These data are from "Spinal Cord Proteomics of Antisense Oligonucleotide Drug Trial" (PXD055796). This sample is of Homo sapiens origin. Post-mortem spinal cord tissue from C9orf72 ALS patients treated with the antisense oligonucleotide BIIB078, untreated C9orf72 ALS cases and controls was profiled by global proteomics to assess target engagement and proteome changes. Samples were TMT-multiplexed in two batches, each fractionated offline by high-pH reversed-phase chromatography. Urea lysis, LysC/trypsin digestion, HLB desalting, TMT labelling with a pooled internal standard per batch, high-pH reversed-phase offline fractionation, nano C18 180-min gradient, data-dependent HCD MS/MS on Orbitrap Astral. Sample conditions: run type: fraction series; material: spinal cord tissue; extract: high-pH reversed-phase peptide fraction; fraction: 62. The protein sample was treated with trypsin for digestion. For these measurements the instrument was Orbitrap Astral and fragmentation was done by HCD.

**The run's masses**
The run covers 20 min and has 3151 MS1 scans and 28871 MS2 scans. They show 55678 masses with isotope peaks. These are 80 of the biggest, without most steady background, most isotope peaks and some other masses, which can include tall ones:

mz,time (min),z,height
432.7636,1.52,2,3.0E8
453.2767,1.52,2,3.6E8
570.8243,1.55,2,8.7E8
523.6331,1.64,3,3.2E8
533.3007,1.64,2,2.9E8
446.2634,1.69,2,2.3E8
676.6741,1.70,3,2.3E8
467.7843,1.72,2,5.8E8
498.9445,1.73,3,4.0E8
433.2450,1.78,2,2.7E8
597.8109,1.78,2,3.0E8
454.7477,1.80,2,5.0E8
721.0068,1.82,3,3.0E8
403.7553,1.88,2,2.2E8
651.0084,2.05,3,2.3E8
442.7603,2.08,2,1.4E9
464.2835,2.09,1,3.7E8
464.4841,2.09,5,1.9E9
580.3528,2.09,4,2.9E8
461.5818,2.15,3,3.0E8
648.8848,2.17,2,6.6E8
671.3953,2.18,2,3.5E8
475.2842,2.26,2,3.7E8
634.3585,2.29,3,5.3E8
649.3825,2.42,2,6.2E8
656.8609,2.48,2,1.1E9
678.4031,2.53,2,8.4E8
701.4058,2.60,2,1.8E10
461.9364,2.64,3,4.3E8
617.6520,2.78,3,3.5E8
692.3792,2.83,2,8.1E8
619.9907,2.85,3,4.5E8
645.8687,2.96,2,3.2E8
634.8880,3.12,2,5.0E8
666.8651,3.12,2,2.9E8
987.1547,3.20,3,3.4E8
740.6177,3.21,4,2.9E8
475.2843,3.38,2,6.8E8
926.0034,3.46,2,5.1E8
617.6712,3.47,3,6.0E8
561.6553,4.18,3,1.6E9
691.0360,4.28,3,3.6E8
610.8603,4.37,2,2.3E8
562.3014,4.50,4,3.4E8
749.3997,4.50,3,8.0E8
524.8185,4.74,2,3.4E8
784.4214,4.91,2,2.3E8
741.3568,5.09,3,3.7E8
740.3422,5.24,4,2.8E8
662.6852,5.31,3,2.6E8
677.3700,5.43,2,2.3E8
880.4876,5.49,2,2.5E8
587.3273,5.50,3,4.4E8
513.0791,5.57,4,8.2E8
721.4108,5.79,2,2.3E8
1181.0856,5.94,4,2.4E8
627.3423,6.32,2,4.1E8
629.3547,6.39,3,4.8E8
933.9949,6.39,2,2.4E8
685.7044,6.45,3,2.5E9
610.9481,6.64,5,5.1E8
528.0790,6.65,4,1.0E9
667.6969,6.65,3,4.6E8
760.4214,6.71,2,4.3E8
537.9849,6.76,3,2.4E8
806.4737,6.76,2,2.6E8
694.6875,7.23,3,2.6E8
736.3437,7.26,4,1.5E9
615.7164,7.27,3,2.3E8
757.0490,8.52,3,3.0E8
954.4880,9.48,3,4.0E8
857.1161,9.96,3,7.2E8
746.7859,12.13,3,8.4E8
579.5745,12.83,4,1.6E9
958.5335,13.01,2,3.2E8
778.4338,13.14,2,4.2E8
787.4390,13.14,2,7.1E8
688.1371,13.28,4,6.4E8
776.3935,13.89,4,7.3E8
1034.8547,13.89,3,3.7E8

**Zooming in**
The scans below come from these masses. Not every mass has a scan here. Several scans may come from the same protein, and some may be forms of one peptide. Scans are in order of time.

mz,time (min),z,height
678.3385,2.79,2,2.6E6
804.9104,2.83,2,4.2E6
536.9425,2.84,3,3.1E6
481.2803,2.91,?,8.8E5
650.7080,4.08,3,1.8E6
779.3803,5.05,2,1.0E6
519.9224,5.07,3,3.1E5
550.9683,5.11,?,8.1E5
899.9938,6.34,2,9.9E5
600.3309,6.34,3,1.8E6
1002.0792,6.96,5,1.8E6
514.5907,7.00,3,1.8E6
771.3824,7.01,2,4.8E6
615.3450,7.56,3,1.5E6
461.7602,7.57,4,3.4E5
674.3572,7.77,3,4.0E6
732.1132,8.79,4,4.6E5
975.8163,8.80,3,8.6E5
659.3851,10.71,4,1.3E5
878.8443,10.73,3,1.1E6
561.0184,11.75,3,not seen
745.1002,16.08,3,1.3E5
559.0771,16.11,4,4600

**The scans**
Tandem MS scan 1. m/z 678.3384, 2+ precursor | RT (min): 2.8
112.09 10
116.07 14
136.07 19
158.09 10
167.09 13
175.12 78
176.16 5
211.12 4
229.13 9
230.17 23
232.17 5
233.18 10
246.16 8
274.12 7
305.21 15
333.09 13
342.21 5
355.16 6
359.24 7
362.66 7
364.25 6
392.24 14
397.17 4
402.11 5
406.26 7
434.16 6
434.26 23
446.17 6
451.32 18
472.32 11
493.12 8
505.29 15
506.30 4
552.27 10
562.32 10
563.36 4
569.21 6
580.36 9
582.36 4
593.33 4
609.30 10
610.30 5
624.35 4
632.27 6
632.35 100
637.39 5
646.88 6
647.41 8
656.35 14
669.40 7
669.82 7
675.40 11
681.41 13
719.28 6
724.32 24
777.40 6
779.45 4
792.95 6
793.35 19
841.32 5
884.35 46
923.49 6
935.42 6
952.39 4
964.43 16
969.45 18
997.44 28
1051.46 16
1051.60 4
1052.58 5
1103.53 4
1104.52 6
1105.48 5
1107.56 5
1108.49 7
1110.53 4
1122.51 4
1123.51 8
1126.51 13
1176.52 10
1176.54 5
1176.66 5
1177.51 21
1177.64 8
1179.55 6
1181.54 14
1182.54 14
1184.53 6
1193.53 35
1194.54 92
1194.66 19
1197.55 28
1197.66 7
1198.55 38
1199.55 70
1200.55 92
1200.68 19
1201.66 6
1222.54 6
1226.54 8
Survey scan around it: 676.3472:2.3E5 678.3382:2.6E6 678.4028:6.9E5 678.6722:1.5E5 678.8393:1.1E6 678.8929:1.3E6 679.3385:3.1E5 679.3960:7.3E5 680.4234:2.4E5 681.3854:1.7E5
Potential peptides:
- [TMTpro]-SC[Carbamidomethyl]GDC[Carbamidomethyl]LLAR	0.99
From: Semaphorin-4B (SEMA4B, Q9NPR2)
Identified fragments: 112.09 (R-NH3 immonium), 158.09 (y1-NH3), 175.12 (y1), 229.13 (y2-NH3), 246.16 (y2), 305.21 (whole tag), 333.09 (internal C[Carbamidomethyl]GD), 342.21 (y3-NH3), 359.24 (y3), 364.25 (a1), 392.24 (b1), 446.17 (internal GDC[Carbamidomethyl]L), 472.32 (y4), 493.12 (internal C[Carbamidomethyl]GDC[Carbamidomethyl]), 552.27 (b2), 609.30 (b3), 632.35 (y5), 669.82 (parent-NH3++), 724.32 (b4), 884.35 (b5), 964.43 (y8), 997.44 (b6), 1110.53 (b7)

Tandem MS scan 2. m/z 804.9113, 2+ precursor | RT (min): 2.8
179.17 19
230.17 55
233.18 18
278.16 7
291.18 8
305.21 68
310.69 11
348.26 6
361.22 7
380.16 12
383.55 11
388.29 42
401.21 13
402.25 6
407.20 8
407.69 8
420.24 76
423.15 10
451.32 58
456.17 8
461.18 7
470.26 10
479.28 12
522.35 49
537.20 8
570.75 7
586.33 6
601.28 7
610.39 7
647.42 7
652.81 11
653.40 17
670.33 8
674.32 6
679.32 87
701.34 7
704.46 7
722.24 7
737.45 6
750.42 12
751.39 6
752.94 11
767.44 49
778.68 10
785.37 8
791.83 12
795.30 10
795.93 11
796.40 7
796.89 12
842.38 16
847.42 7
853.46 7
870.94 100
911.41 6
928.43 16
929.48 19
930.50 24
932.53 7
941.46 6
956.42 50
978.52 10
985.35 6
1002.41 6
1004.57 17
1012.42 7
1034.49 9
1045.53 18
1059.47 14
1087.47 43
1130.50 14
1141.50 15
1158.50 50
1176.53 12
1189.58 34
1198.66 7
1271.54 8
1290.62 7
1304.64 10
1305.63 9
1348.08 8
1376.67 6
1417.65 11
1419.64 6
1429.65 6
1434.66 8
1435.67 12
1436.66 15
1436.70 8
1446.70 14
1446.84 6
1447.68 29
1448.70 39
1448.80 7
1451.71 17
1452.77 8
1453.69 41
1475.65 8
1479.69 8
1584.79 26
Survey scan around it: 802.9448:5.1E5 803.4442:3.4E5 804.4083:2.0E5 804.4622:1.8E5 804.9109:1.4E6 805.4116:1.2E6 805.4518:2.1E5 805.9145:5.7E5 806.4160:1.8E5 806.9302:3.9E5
Potential peptides:
- [TMTpro]-DSGDYNMAK[TMTpro]	0.99
From: Alpha-endosulfine (ENSA, O43768) (or a close relative)
Identified fragments: 305.21 (whole tag), 420.24 (b1), 423.15 (internal SGDY), 451.32 (y1), 479.28 (a2), 522.35 (y2), 653.40 (y3), 679.32 (b4), 750.42 (y4-NH3), 767.44 (y4), 796.40 (parent-NH3++), 796.89 (parent-NH3++ M+1), 842.38 (b5), 928.43 (a6), 930.50 (y5), 956.42 (b6), 1045.53 (y6), 1059.47 (a7), 1087.47 (b7), 1130.50 (a8), 1158.50 (b8), 1189.58 (y8)

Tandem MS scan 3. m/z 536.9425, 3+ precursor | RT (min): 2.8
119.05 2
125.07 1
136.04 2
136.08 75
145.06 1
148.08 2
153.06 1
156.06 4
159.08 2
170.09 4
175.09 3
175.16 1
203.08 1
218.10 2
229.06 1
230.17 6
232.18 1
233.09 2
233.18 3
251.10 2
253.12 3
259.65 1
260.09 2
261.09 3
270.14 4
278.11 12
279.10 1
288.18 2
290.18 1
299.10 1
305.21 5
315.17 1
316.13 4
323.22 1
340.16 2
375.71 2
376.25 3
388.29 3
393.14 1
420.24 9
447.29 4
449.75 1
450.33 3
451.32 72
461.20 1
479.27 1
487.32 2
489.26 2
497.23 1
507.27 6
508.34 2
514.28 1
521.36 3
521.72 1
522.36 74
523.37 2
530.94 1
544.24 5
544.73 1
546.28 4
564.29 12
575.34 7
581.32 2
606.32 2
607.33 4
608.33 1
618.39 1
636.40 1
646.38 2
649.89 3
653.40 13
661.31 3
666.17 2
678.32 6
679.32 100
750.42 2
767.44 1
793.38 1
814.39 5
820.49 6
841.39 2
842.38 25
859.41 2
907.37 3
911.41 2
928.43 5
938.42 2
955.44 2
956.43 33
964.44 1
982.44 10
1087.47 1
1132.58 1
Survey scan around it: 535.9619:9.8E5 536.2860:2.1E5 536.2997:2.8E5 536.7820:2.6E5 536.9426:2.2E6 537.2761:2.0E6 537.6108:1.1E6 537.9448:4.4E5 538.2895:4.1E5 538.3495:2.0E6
The same neutral mass as scan 2, at another charge and at about the same time. Recurring here: that scan's b4, b5, b6, b7, y1, y2, y3 and y4.
Potential peptides:
- [TMTpro]-DSGDYNMAK[TMTpro]	0.99
From: Alpha-endosulfine (ENSA, O43768) (or a close relative)
Identified fragments: 136.08 (Y immonium), 145.06 (internal SG), 175.09 (internal MA-CO), 203.08 (internal MA), 251.10 (internal DY-CO), 260.09 (internal SGD), 278.11 (internal YN), 279.10 (internal DY), 305.21 (whole tag), 375.71 (y4-NH3++), 393.14 (internal DYN), 420.24 (b1), 451.32 (y1), 479.27 (a2), 489.26 (b2-H2O), 507.27 (b2), 522.36 (y2), 530.94 (parent-H2O+++), 546.28 (b3-H2O), 564.29 (b3), 653.40 (y3), 661.31 (b4-H2O), 679.32 (b4), 750.42 (y4-NH3), 767.44 (y4), 814.39 (a5), 842.38 (b5), 928.43 (a6), 938.42 (b6-H2O), 956.43 (b6), 1087.47 (b7)

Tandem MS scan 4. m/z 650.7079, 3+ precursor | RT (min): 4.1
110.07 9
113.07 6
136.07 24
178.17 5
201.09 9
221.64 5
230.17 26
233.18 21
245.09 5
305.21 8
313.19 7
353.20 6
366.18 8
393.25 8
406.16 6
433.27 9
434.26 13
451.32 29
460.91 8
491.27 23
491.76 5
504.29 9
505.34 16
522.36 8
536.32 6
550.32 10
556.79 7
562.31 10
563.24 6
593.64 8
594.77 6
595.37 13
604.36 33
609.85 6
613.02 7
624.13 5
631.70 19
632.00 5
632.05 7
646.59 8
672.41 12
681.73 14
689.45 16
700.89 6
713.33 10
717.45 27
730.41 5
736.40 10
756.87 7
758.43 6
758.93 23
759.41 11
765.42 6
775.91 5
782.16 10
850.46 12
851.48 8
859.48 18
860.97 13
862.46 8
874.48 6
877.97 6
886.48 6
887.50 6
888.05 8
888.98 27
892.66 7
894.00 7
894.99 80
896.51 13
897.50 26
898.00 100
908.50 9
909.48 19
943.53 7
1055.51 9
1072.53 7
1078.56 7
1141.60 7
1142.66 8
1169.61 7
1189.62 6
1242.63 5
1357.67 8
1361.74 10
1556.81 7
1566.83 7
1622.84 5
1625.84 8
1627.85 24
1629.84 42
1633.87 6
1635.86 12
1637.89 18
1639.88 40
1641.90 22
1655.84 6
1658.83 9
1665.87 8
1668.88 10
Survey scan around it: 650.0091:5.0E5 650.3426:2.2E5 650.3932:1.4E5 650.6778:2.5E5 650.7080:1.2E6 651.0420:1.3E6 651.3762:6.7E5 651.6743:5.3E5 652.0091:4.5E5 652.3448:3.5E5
Potential peptides:
- [TMTpro]-EGILPERAEEAK[TMTpro]	0.99
From: Alpha-endosulfine (ENSA, O43768)
Identified fragments: 305.21 (whole tag), 434.26 (b1), 451.32 (y1), 491.27 (b2), 504.29 (y6++), 505.34 (y2-NH3), 522.36 (y2), 550.32 (b7++), 604.36 (b3), 689.45 (a4), 717.45 (b4), 730.41 (y10++), 758.93 (y11++), 851.48 (y5), 943.53 (b6)

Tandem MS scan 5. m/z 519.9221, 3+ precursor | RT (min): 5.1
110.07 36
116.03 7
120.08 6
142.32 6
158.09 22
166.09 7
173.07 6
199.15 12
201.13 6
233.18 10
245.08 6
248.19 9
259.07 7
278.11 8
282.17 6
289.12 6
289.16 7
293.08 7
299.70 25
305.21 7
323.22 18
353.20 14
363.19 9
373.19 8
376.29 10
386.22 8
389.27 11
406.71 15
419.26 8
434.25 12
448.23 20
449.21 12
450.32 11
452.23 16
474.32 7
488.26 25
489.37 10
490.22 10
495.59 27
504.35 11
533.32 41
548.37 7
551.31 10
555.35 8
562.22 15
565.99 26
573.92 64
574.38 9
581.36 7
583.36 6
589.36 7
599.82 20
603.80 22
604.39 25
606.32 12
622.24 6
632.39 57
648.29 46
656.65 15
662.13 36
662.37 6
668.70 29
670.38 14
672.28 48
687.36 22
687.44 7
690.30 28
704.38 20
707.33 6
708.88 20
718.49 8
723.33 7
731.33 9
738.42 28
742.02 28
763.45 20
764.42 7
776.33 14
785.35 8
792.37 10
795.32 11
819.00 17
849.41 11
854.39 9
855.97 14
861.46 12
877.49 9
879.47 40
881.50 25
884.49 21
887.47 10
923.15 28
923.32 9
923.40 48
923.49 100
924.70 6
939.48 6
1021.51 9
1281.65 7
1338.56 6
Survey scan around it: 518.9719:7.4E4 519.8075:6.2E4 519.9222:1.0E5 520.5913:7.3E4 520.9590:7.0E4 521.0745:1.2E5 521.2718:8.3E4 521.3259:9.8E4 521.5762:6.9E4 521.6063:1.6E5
Potential peptides:
- [TMTpro]-LDVMM[Oxidation]ETENR	0.95
From: Lysosomal alpha-glucosidase (GAA, P10253)
Identified fragments: 158.09 (y1-NH3), 289.16 (y2), 305.21 (whole tag), 533.32 (b2), 562.22 (y9-NH3++), 604.39 (a3), 632.39 (b3), 648.29 (y5), 731.33 (y6-CH4SO), 763.45 (b4), 795.32 (y6), 1021.51 (b6-H2O)

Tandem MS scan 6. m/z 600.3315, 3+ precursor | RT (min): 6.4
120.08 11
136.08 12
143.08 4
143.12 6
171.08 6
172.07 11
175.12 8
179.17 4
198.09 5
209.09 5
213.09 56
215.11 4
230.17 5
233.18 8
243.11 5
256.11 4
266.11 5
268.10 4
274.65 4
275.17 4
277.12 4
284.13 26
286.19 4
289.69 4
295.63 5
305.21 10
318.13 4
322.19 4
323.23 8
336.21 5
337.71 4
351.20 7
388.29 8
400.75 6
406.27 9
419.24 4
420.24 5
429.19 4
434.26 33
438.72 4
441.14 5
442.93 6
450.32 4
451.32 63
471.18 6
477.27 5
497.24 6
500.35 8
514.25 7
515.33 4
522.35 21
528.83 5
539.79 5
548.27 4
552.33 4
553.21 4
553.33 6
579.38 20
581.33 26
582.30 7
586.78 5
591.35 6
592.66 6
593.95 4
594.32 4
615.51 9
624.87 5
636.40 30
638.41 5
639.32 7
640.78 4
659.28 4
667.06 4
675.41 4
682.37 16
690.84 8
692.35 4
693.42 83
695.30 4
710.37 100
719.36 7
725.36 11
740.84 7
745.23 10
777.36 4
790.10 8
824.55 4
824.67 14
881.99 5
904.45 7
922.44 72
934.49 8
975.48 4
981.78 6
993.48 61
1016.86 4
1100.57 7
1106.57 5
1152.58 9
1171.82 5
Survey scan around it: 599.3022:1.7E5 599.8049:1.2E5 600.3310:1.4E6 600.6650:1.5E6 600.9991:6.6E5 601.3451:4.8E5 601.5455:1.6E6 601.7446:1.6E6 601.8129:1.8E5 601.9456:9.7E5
Potential peptides:
- [TMTpro]-EFEPDAIGGGAK[TMTpro]	0.99
From: Sec1 family domain-containing protein 2 (SCFD2, Q8WU76)
Identified fragments: 120.08 (F immonium), 172.07 (internal GGG), 213.09 (internal PD), 243.11 (internal GGGA), 277.12 (internal FE), 284.13 (internal PDA), 305.21 (whole tag), 434.26 (b1), 451.32 (y1), 522.35 (y2), 553.33 (a2), 579.38 (y3), 581.33 (b2), 594.32 (parent-H2O+++), 636.40 (y4), 682.37 (a3), 692.35 (b3-H2O), 693.42 (y5), 710.37 (b3), 904.45 (b5-H2O), 922.44 (b5), 975.48 (b6-H2O), 993.48 (b6), 1106.57 (b7)

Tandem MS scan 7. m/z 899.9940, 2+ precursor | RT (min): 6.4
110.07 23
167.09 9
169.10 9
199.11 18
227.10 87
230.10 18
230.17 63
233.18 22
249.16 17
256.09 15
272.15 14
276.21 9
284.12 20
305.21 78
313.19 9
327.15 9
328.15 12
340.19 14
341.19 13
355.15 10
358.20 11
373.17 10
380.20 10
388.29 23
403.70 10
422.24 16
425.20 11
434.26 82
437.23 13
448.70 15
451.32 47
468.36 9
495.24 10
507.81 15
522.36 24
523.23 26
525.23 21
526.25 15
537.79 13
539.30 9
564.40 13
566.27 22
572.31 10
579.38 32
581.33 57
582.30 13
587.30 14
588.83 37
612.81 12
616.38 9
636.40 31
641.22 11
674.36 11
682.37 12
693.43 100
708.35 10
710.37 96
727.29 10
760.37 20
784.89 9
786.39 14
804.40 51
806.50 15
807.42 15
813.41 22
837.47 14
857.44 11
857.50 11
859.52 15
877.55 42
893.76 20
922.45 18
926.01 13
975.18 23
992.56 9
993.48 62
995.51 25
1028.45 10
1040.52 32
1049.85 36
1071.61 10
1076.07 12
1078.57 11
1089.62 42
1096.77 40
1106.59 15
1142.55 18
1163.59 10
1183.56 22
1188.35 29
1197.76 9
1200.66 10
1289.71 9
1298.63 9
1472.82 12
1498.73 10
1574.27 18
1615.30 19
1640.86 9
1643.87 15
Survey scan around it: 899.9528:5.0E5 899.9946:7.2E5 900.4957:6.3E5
Same neutral mass as scan 6, in a different charge state and at about the same time. The peaks in common include scan 6's b5, b6, b7, y1, y2, y3, y4 and y5.
Potential peptides:
- [TMTpro]-EFEPDAIGGGAK[TMTpro]	0.99
From: Sec1 family domain-containing protein 2 (SCFD2, Q8WU76)
Identified fragments: 284.12 (internal PDA), 434.26 (b1), 451.32 (y1), 522.36 (y2), 579.38 (y3), 581.33 (b2), 636.40 (y4), 674.36 (y11-H2O++), 682.37 (a3), 693.43 (y5), 710.37 (b3), 806.50 (y6), 807.42 (b4), 877.55 (y7), 922.45 (b5), 992.56 (y8), 993.48 (b6), 1071.61 (y9-H2O), 1078.57 (a7), 1089.62 (y9), 1106.59 (b7), 1163.59 (b8), 1200.66 (y10-H2O)

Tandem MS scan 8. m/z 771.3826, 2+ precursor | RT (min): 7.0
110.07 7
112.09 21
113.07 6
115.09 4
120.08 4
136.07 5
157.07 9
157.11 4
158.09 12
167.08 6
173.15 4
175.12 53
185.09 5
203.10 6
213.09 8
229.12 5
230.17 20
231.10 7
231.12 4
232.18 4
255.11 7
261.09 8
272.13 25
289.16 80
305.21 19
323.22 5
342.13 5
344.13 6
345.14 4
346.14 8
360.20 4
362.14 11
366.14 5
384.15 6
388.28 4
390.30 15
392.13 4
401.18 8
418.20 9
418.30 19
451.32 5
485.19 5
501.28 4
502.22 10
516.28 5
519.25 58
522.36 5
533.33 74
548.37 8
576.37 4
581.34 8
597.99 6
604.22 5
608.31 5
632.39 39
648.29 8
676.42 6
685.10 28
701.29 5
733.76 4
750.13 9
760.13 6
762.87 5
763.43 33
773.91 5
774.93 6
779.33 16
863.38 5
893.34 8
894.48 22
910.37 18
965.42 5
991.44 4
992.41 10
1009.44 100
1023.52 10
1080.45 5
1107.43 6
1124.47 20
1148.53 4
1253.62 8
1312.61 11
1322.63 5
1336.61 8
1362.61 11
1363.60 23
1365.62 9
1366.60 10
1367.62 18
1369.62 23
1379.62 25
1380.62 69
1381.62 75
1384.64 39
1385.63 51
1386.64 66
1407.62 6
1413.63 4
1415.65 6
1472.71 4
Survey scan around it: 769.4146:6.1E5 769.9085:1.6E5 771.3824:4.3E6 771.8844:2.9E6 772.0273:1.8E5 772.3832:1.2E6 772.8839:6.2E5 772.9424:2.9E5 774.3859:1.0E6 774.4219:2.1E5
Against scan 5, the neutral mass is about 15.99 Da lighter. The peaks in common include scan 5's b2, b3, b4, y2 and y5. Shifted by that mass: scan 5's y6 to 779.33.
Potential peptides:
- [TMTpro]-LDVMMETENR	0.99
From: Lysosomal alpha-glucosidase (GAA, P10253)
Identified fragments: 112.09 (R-NH3 immonium), 157.11 (y1-H2O), 158.09 (y1-NH3), 175.12 (y1), 203.10 (internal ET-CO), 213.09 (internal ET-H2O), 231.10 (internal ET), 231.12 (internal VM), 261.09 (internal ME), 272.13 (y2-NH3), 289.16 (y2), 305.21 (whole tag), 344.13 (internal MET-H2O), 345.14 (internal TEN), 346.14 (internal DVM), 362.14 (internal MET), 390.30 (a1), 392.13 (internal MME), 401.18 (y3-NH3), 418.20 (y3), 418.30 (b1), 502.22 (y4-NH3), 519.25 (y4), 533.33 (b2), 632.39 (b3), 648.29 (y5), 762.87 (parent-NH3++), 763.43 (b4), 779.33 (y6), 893.34 (y7-NH3), 894.48 (b5), 910.37 (y7), 991.44 (y8-H2O), 992.41 (y8-NH3), 1009.44 (y8), 1023.52 (b6), 1107.43 (y9-NH3), 1124.47 (y9), 1253.62 (b8)

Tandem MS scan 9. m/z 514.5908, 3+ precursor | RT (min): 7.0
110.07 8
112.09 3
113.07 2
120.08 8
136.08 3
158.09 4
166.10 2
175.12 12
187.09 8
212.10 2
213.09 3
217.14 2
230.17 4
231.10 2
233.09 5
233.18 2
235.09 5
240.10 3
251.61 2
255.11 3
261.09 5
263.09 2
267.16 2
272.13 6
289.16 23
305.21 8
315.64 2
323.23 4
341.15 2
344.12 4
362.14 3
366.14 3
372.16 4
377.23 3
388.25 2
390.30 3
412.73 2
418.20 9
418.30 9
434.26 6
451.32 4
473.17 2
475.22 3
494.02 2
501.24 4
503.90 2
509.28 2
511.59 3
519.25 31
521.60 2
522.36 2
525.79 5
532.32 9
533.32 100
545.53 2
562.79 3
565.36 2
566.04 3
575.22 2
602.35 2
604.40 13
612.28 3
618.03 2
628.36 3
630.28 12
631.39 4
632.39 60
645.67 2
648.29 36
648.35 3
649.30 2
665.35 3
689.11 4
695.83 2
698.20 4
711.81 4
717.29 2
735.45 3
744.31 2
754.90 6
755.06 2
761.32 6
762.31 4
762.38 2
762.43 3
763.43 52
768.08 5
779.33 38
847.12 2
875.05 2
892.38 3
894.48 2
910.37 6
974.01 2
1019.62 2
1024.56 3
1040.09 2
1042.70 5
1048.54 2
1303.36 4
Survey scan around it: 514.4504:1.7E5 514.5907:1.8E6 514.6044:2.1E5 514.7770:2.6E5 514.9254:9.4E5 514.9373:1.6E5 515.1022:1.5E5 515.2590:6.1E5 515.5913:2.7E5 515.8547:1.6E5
Same neutral mass as scan 8, in a different charge state and at about the same time. Shared peaks include that scan's b5, y1, y2, y3, y4, y5, y6 and y7.
Potential peptides:
- [TMTpro]-LDVMMETENR	0.99
From: Lysosomal alpha-glucosidase (GAA, P10253)
Identified fragments: 112.09 (R-NH3 immonium), 158.09 (y1-NH3), 175.12 (y1), 213.09 (internal ET-H2O), 231.10 (internal ET), 233.09 (internal ME-CO), 235.09 (internal MM-CO), 251.61 (y4-NH3++), 261.09 (internal ME), 263.09 (internal MM), 272.13 (y2-NH3), 289.16 (y2), 305.21 (whole tag), 315.64 (y5-H2O++), 390.30 (a1), 418.20 (y3), 418.30 (b1), 501.24 (y4-H2O), 519.25 (y4), 533.32 (b2), 604.40 (a3), 630.28 (y5-H2O), 632.39 (b3), 648.29 (y5), 761.32 (y6-H2O), 762.31 (y6-NH3), 763.43 (b4), 779.33 (y6), 894.48 (b5), 910.37 (y7)

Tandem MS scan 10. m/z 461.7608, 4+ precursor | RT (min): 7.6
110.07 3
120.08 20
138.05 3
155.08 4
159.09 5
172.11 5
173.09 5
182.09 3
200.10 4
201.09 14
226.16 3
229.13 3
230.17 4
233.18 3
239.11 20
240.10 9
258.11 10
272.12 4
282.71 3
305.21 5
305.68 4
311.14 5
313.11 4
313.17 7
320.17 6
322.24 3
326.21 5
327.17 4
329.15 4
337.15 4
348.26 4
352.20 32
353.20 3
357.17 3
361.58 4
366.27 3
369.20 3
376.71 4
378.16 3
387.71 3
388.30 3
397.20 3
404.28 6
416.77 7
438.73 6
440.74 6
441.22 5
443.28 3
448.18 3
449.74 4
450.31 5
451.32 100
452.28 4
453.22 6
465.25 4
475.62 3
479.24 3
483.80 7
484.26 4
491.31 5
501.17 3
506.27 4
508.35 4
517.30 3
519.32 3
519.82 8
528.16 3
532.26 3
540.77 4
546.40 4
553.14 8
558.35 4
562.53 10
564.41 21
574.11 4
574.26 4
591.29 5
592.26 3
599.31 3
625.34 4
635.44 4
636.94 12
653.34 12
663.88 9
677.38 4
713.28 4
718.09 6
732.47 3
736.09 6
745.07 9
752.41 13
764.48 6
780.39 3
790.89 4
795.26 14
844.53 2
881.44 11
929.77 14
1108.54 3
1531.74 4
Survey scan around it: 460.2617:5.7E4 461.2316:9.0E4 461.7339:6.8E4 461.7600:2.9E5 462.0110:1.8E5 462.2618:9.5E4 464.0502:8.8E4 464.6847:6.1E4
Potential peptides:
- THLPGFVEQAEALK[TMTpro]	0.99
From: Peroxiredoxin-5, mitochondrial (PRDX5, P30044)
Identified fragments: 110.07 (H immonium), 120.08 (F immonium), 155.08 (internal PG), 173.09 (internal AE-CO), 200.10 (internal QA), 201.09 (internal AE), 226.16 (y1++), 239.11 (b2), 240.10 (internal EQ-H2O), 258.11 (internal EQ), 272.12 (internal AEA), 282.71 (y2++), 305.21 (whole tag), 327.17 (b6++), 352.20 (b3), 357.17 (internal VEQ), 376.71 (b7++), 441.22 (b8++), 451.32 (y1), 506.27 (b5), 532.26 (b10-NH3++), 540.77 (b10++), 564.41 (y2), 625.34 (a6), 635.44 (y3), 653.34 (b6), 752.41 (b7), 764.48 (y4), 881.44 (b8)

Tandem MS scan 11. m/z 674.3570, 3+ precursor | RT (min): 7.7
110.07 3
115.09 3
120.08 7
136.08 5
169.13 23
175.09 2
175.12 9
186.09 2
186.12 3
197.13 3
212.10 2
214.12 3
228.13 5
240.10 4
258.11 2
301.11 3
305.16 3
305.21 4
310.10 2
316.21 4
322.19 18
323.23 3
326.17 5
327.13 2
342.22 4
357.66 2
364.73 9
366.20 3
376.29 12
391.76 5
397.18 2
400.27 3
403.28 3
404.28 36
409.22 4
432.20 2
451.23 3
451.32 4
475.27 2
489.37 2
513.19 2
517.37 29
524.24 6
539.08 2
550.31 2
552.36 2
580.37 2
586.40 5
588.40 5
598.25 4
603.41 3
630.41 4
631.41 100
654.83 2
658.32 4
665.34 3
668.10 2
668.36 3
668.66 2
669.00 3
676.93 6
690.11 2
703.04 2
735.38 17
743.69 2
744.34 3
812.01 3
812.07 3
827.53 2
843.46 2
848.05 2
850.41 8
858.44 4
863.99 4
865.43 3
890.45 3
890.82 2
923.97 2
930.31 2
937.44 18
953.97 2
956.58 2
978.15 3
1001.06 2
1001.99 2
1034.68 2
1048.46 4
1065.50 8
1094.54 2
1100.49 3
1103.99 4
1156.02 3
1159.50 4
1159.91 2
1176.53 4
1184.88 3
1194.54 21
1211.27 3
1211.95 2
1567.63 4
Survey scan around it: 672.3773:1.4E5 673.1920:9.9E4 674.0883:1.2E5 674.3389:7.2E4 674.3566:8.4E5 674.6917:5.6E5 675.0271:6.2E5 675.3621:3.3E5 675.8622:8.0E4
Potential peptides:
- [TMTpro]-VINPVEQSDANVEFR	0.99
From: Protein prune homolog 2 (PRUNE2, Q8WUY3)
Identified fragments: 120.08 (F immonium), 169.13 (internal PV-CO), 175.12 (y1), 186.09 (internal AN), 186.12 (internal NV-CO), 197.13 (internal PV), 212.10 (internal NP), 214.12 (internal NV), 228.13 (internal IN), 240.10 (internal EQ-H2O), 258.11 (internal EQ), 301.11 (internal DAN), 305.16 (y2-NH3), 305.21 (whole tag), 322.19 (y2), 326.17 (internal PVE), 376.29 (a1), 404.28 (b1), 451.23 (y3), 489.37 (a2), 517.37 (b2), 524.24 (y9-H2O++), 550.31 (y4), 603.41 (a3), 631.41 (b3), 668.36 (parent-H2O+++), 735.38 (y6), 744.34 (y13-NH3++), 827.53 (b5), 850.41 (y7), 937.44 (y8), 956.58 (b6), 1048.46 (y9-NH3), 1065.50 (y9), 1176.53 (y10-H2O), 1194.54 (y10)

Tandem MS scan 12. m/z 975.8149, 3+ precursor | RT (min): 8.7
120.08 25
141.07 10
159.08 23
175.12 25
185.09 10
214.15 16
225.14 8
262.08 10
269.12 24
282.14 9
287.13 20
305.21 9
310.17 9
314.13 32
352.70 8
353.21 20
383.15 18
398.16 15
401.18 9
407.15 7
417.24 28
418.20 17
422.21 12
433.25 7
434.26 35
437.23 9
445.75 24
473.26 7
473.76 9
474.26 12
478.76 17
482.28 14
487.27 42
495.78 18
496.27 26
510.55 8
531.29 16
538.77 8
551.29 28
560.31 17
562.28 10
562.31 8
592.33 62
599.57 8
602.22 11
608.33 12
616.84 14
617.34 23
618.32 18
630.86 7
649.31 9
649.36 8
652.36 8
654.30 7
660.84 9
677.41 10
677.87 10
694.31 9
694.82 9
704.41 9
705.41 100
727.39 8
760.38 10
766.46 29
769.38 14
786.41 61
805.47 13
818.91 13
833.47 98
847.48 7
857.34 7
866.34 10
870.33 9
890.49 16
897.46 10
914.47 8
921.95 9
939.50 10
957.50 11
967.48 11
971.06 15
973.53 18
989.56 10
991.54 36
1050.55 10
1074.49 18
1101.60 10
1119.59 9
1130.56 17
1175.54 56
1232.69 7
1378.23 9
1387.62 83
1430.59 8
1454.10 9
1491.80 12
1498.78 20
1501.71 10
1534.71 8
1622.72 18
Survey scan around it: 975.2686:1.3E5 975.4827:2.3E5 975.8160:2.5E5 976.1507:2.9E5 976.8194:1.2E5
Potential peptides:
- [TMTpro]-ETGLQGTQLASFPDTC[Carbamidomethyl]QPASLNER with an M+1 precursor	0.99
From: Protein prune homolog 2 (PRUNE2, Q8WUY3)
Identified fragments: 120.08 (F immonium), 141.07 (internal TG-H2O), 159.08 (internal TG), 175.12 (y1), 262.08 (internal TC[Carbamidomethyl]), 287.13 (y2-NH3), 305.21 (whole tag), 314.13 (internal PDT), 401.18 (y3-NH3), 418.20 (y3), 434.26 (b1), 531.29 (y4), 592.33 (b3), 602.22 (internal PDTC[Carbamidomethyl]Q), 618.32 (y5), 677.41 (a4), 694.31 (y12++), 694.82 (y12++ M+1), 705.41 (b4), 769.38 (y7-NH3), 786.41 (y7), 805.47 (a5), 833.47 (b5), 890.49 (b6), 914.47 (y8), 973.53 (b7-H2O), 991.54 (b7), 1074.49 (y9), 1119.59 (b8), 1175.54 (y10), 1232.69 (b9), 1387.62 (y12), 1534.71 (y13)

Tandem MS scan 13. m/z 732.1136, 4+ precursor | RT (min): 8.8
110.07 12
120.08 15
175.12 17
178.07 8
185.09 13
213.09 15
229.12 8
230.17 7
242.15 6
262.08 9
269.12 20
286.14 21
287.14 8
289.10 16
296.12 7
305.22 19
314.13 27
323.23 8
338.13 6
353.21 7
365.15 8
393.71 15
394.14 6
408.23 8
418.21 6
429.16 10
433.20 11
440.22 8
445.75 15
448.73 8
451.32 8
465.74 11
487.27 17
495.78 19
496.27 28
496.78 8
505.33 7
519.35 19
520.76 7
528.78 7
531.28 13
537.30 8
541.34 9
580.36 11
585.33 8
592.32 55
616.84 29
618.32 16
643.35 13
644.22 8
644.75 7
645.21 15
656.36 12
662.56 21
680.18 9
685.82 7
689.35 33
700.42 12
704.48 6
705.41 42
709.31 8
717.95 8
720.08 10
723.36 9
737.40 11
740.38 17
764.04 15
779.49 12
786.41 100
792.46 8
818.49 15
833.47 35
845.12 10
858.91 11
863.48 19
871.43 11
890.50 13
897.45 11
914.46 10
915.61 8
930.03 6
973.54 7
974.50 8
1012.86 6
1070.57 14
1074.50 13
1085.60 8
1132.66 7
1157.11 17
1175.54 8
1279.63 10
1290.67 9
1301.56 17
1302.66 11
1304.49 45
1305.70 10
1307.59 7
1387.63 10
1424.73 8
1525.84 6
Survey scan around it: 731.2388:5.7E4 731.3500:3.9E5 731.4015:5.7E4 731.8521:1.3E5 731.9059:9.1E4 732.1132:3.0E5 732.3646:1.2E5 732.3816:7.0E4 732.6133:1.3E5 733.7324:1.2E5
Potential peptides:
- [TMTpro]-ETGLQGTQLASFPDTC[Carbamidomethyl]QPASLNER with an M+1 precursor	0.99
From: Protein prune homolog 2 (PRUNE2, Q8WUY3)
Identified fragments: 120.08 (F immonium), 175.12 (y1), 287.14 (y2-NH3), 296.12 (internal PDT-H2O), 305.22 (whole tag), 314.13 (internal PDT), 393.71 (y7++), 418.21 (y3), 448.73 (y8-H2O++), 531.28 (y4), 592.32 (b3), 618.32 (y5), 689.35 (y6), 705.41 (b4), 786.41 (y7), 833.47 (b5), 890.50 (b6), 897.45 (y8-NH3), 914.46 (y8), 974.50 (b7-NH3), 1074.50 (y9), 1175.54 (y10), 1387.63 (y12)

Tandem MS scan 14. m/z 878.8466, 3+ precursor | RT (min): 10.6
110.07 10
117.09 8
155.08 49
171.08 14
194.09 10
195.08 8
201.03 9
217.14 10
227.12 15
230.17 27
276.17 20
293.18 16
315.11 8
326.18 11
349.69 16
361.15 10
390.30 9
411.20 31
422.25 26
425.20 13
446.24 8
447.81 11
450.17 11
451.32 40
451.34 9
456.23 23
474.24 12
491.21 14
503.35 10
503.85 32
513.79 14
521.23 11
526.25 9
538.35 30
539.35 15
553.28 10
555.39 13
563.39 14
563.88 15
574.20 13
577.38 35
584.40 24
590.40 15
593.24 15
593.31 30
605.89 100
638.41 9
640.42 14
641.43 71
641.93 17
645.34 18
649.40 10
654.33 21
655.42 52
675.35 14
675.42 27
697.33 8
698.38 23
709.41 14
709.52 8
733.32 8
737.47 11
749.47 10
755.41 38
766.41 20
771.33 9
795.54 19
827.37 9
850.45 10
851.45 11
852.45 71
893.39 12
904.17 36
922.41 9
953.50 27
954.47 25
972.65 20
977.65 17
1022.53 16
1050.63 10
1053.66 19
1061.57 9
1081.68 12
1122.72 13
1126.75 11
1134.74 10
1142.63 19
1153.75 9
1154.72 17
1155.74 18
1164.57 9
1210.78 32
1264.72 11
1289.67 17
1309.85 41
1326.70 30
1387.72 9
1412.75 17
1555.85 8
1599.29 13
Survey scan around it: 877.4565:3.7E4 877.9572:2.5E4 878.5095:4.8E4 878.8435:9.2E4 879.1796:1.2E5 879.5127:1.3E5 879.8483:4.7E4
Potential peptides:
- [TMTpro]-K[TMTpro]GVLFGVPGAFTPGC[Carbamidomethyl]SK[TMTpro]	0.99
From: Peroxiredoxin-5, mitochondrial (PRDX5, P30044)
Identified fragments: 315.11 (internal PGC[Carbamidomethyl]), 349.69 (y3++), 451.32 (y1), 503.85 (b4++), 538.35 (y2), 577.38 (b5++), 605.89 (b6++), 654.33 (y10-H2O++), 655.42 (b7++), 698.38 (y3), 709.52 (a1), 852.45 (y5), 953.50 (y6), 1153.75 (b5), 1210.78 (b6), 1309.85 (b7)

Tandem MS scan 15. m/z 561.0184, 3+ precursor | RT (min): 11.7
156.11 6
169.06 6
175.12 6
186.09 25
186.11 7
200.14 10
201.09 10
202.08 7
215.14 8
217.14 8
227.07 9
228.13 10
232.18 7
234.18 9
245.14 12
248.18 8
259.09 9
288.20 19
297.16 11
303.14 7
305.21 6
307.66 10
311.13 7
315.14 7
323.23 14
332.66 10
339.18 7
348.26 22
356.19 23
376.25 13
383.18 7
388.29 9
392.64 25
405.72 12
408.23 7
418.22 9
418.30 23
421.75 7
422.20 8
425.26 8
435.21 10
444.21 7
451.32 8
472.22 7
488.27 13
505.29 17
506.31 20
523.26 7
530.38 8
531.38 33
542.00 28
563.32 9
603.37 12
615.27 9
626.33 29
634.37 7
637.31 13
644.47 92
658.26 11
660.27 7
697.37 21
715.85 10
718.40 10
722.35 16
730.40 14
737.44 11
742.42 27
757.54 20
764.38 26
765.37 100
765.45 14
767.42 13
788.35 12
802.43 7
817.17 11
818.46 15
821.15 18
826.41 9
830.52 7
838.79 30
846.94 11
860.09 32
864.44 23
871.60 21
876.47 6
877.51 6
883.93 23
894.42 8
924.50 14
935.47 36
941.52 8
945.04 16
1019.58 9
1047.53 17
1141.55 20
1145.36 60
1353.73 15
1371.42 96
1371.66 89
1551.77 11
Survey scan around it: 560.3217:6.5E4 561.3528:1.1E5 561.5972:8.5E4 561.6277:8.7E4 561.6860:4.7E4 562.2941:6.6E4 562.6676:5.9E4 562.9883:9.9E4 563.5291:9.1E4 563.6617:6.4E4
Potential peptides:
- [TMTpro]-LLLLNLASNHLR	0.99
From: Chondroadherin-like protein (CHADL, Q6NUI6)
Identified fragments: 175.12 (y1), 288.20 (y2), 305.21 (whole tag), 408.23 (y3-NH3), 418.30 (b1), 425.26 (y3), 531.38 (b2), 626.33 (y5), 644.47 (b3), 697.37 (y6), 757.54 (b4), 871.60 (b5), 924.50 (y8), 1019.58 (y9-H2O)

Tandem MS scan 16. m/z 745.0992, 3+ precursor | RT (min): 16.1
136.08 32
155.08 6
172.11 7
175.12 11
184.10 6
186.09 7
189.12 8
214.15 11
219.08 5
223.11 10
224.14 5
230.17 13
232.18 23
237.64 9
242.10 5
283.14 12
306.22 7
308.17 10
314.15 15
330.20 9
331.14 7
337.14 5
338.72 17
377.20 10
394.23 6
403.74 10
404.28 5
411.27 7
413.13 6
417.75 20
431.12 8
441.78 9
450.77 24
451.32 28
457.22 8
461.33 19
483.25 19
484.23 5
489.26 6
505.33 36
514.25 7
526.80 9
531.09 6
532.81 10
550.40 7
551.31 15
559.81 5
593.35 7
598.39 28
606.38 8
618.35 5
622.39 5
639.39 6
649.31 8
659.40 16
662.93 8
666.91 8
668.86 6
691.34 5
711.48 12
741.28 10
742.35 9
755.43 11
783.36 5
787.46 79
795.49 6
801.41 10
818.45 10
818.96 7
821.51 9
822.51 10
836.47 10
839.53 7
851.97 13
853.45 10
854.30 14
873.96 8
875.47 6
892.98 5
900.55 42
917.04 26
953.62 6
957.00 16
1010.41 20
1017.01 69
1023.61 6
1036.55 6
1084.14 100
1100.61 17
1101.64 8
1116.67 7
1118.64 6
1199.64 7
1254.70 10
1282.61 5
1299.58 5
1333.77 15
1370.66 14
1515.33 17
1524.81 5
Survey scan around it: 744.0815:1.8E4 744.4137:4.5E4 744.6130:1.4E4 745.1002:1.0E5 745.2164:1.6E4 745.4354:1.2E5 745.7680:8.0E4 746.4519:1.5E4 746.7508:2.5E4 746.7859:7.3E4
Potential peptides:
- [TMTpro]-VTPGQLMSYIQLFK[TMTpro]	0.99
From: Sec1 family domain-containing protein 2 (SCFD2, Q8WU76)
Identified fragments: 136.08 (Y immonium), 283.14 (internal PGQ), 404.28 (b1), 451.32 (y1), 505.33 (b2), 593.35 (y7-NH3++), 598.39 (y2), 659.40 (b4), 711.48 (y3), 787.46 (b5), 822.51 (y4-NH3), 839.53 (y4), 900.55 (b6), 1100.61 (b8-H2O), 1118.64 (b8), 1333.77 (y8)

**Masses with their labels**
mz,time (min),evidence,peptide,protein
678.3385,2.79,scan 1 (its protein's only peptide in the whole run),[TMTpro]-SC[Carbamidomethyl]GDC[Carbamidomethyl]LLAR,SEMA4B (rests on one peptide)
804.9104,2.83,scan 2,[TMTpro]-DSGDYNMAK[TMTpro],ENSA (or a close relative)
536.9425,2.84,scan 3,[TMTpro]-DSGDYNMAK[TMTpro],ENSA (or a close relative)
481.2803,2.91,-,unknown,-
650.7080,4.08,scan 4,[TMTpro]-EGILPERAEEAK[TMTpro],ENSA
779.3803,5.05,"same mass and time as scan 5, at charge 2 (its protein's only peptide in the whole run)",[TMTpro]-LDVMM[Oxidation]ETENR,GAA (rests on one peptide)
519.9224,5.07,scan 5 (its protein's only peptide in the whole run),[TMTpro]-LDVMM[Oxidation]ETENR,GAA (rests on one peptide)
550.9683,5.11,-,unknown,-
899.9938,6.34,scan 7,[TMTpro]-EFEPDAIGGGAK[TMTpro],SCFD2
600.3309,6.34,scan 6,[TMTpro]-EFEPDAIGGGAK[TMTpro],SCFD2
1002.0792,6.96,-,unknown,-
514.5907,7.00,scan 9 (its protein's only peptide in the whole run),[TMTpro]-LDVMMETENR,GAA (rests on one peptide)
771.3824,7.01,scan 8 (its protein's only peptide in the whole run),[TMTpro]-LDVMMETENR,GAA (rests on one peptide)
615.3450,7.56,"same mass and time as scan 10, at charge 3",THLPGFVEQAEALK[TMTpro],PRDX5
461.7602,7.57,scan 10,THLPGFVEQAEALK[TMTpro],PRDX5
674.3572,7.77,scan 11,[TMTpro]-VINPVEQSDANVEFR,PRUNE2
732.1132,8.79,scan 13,[TMTpro]-ETGLQGTQLASFPDTC[Carbamidomethyl]QPASLNER with an M+1 precursor,PRUNE2
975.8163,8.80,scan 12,[TMTpro]-ETGLQGTQLASFPDTC[Carbamidomethyl]QPASLNER with an M+1 precursor,PRUNE2
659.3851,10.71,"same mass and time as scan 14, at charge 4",[TMTpro]-K[TMTpro]GVLFGVPGAFTPGC[Carbamidomethyl]SK[TMTpro],PRDX5
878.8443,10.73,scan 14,[TMTpro]-K[TMTpro]GVLFGVPGAFTPGC[Carbamidomethyl]SK[TMTpro],PRDX5
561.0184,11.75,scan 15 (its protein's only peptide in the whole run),[TMTpro]-LLLLNLASNHLR,CHADL (rests on one peptide)
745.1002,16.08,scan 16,[TMTpro]-VTPGQLMSYIQLFK[TMTpro],SCFD2
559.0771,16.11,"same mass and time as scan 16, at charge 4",[TMTpro]-VTPGQLMSYIQLFK[TMTpro],SCFD2

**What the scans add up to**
- Scans 2, 3 and 4: 2 peptides of Alpha-endosulfine (ENSA, O43768). These scans cover residues 25-36 and 66-74 of its 121 residues. 1 of the peptides could also come from a close relative.
- Scans 6, 7 and 16: 2 peptides of Sec1 family domain-containing protein 2 (SCFD2, Q8WU76). These scans cover residues 58-69 and 381-394 of its 684 residues.
- Scans 10 and 14: 2 peptides of Peroxiredoxin-5, mitochondrial (PRDX5, P30044). These scans cover residues 86-116 of its 214 residues.
- Scans 11, 12 and 13: 2 peptides of Protein prune homolog 2 (PRUNE2, Q8WUY3). These scans cover residues 127-141 and 2583-2606 of its 3088 residues.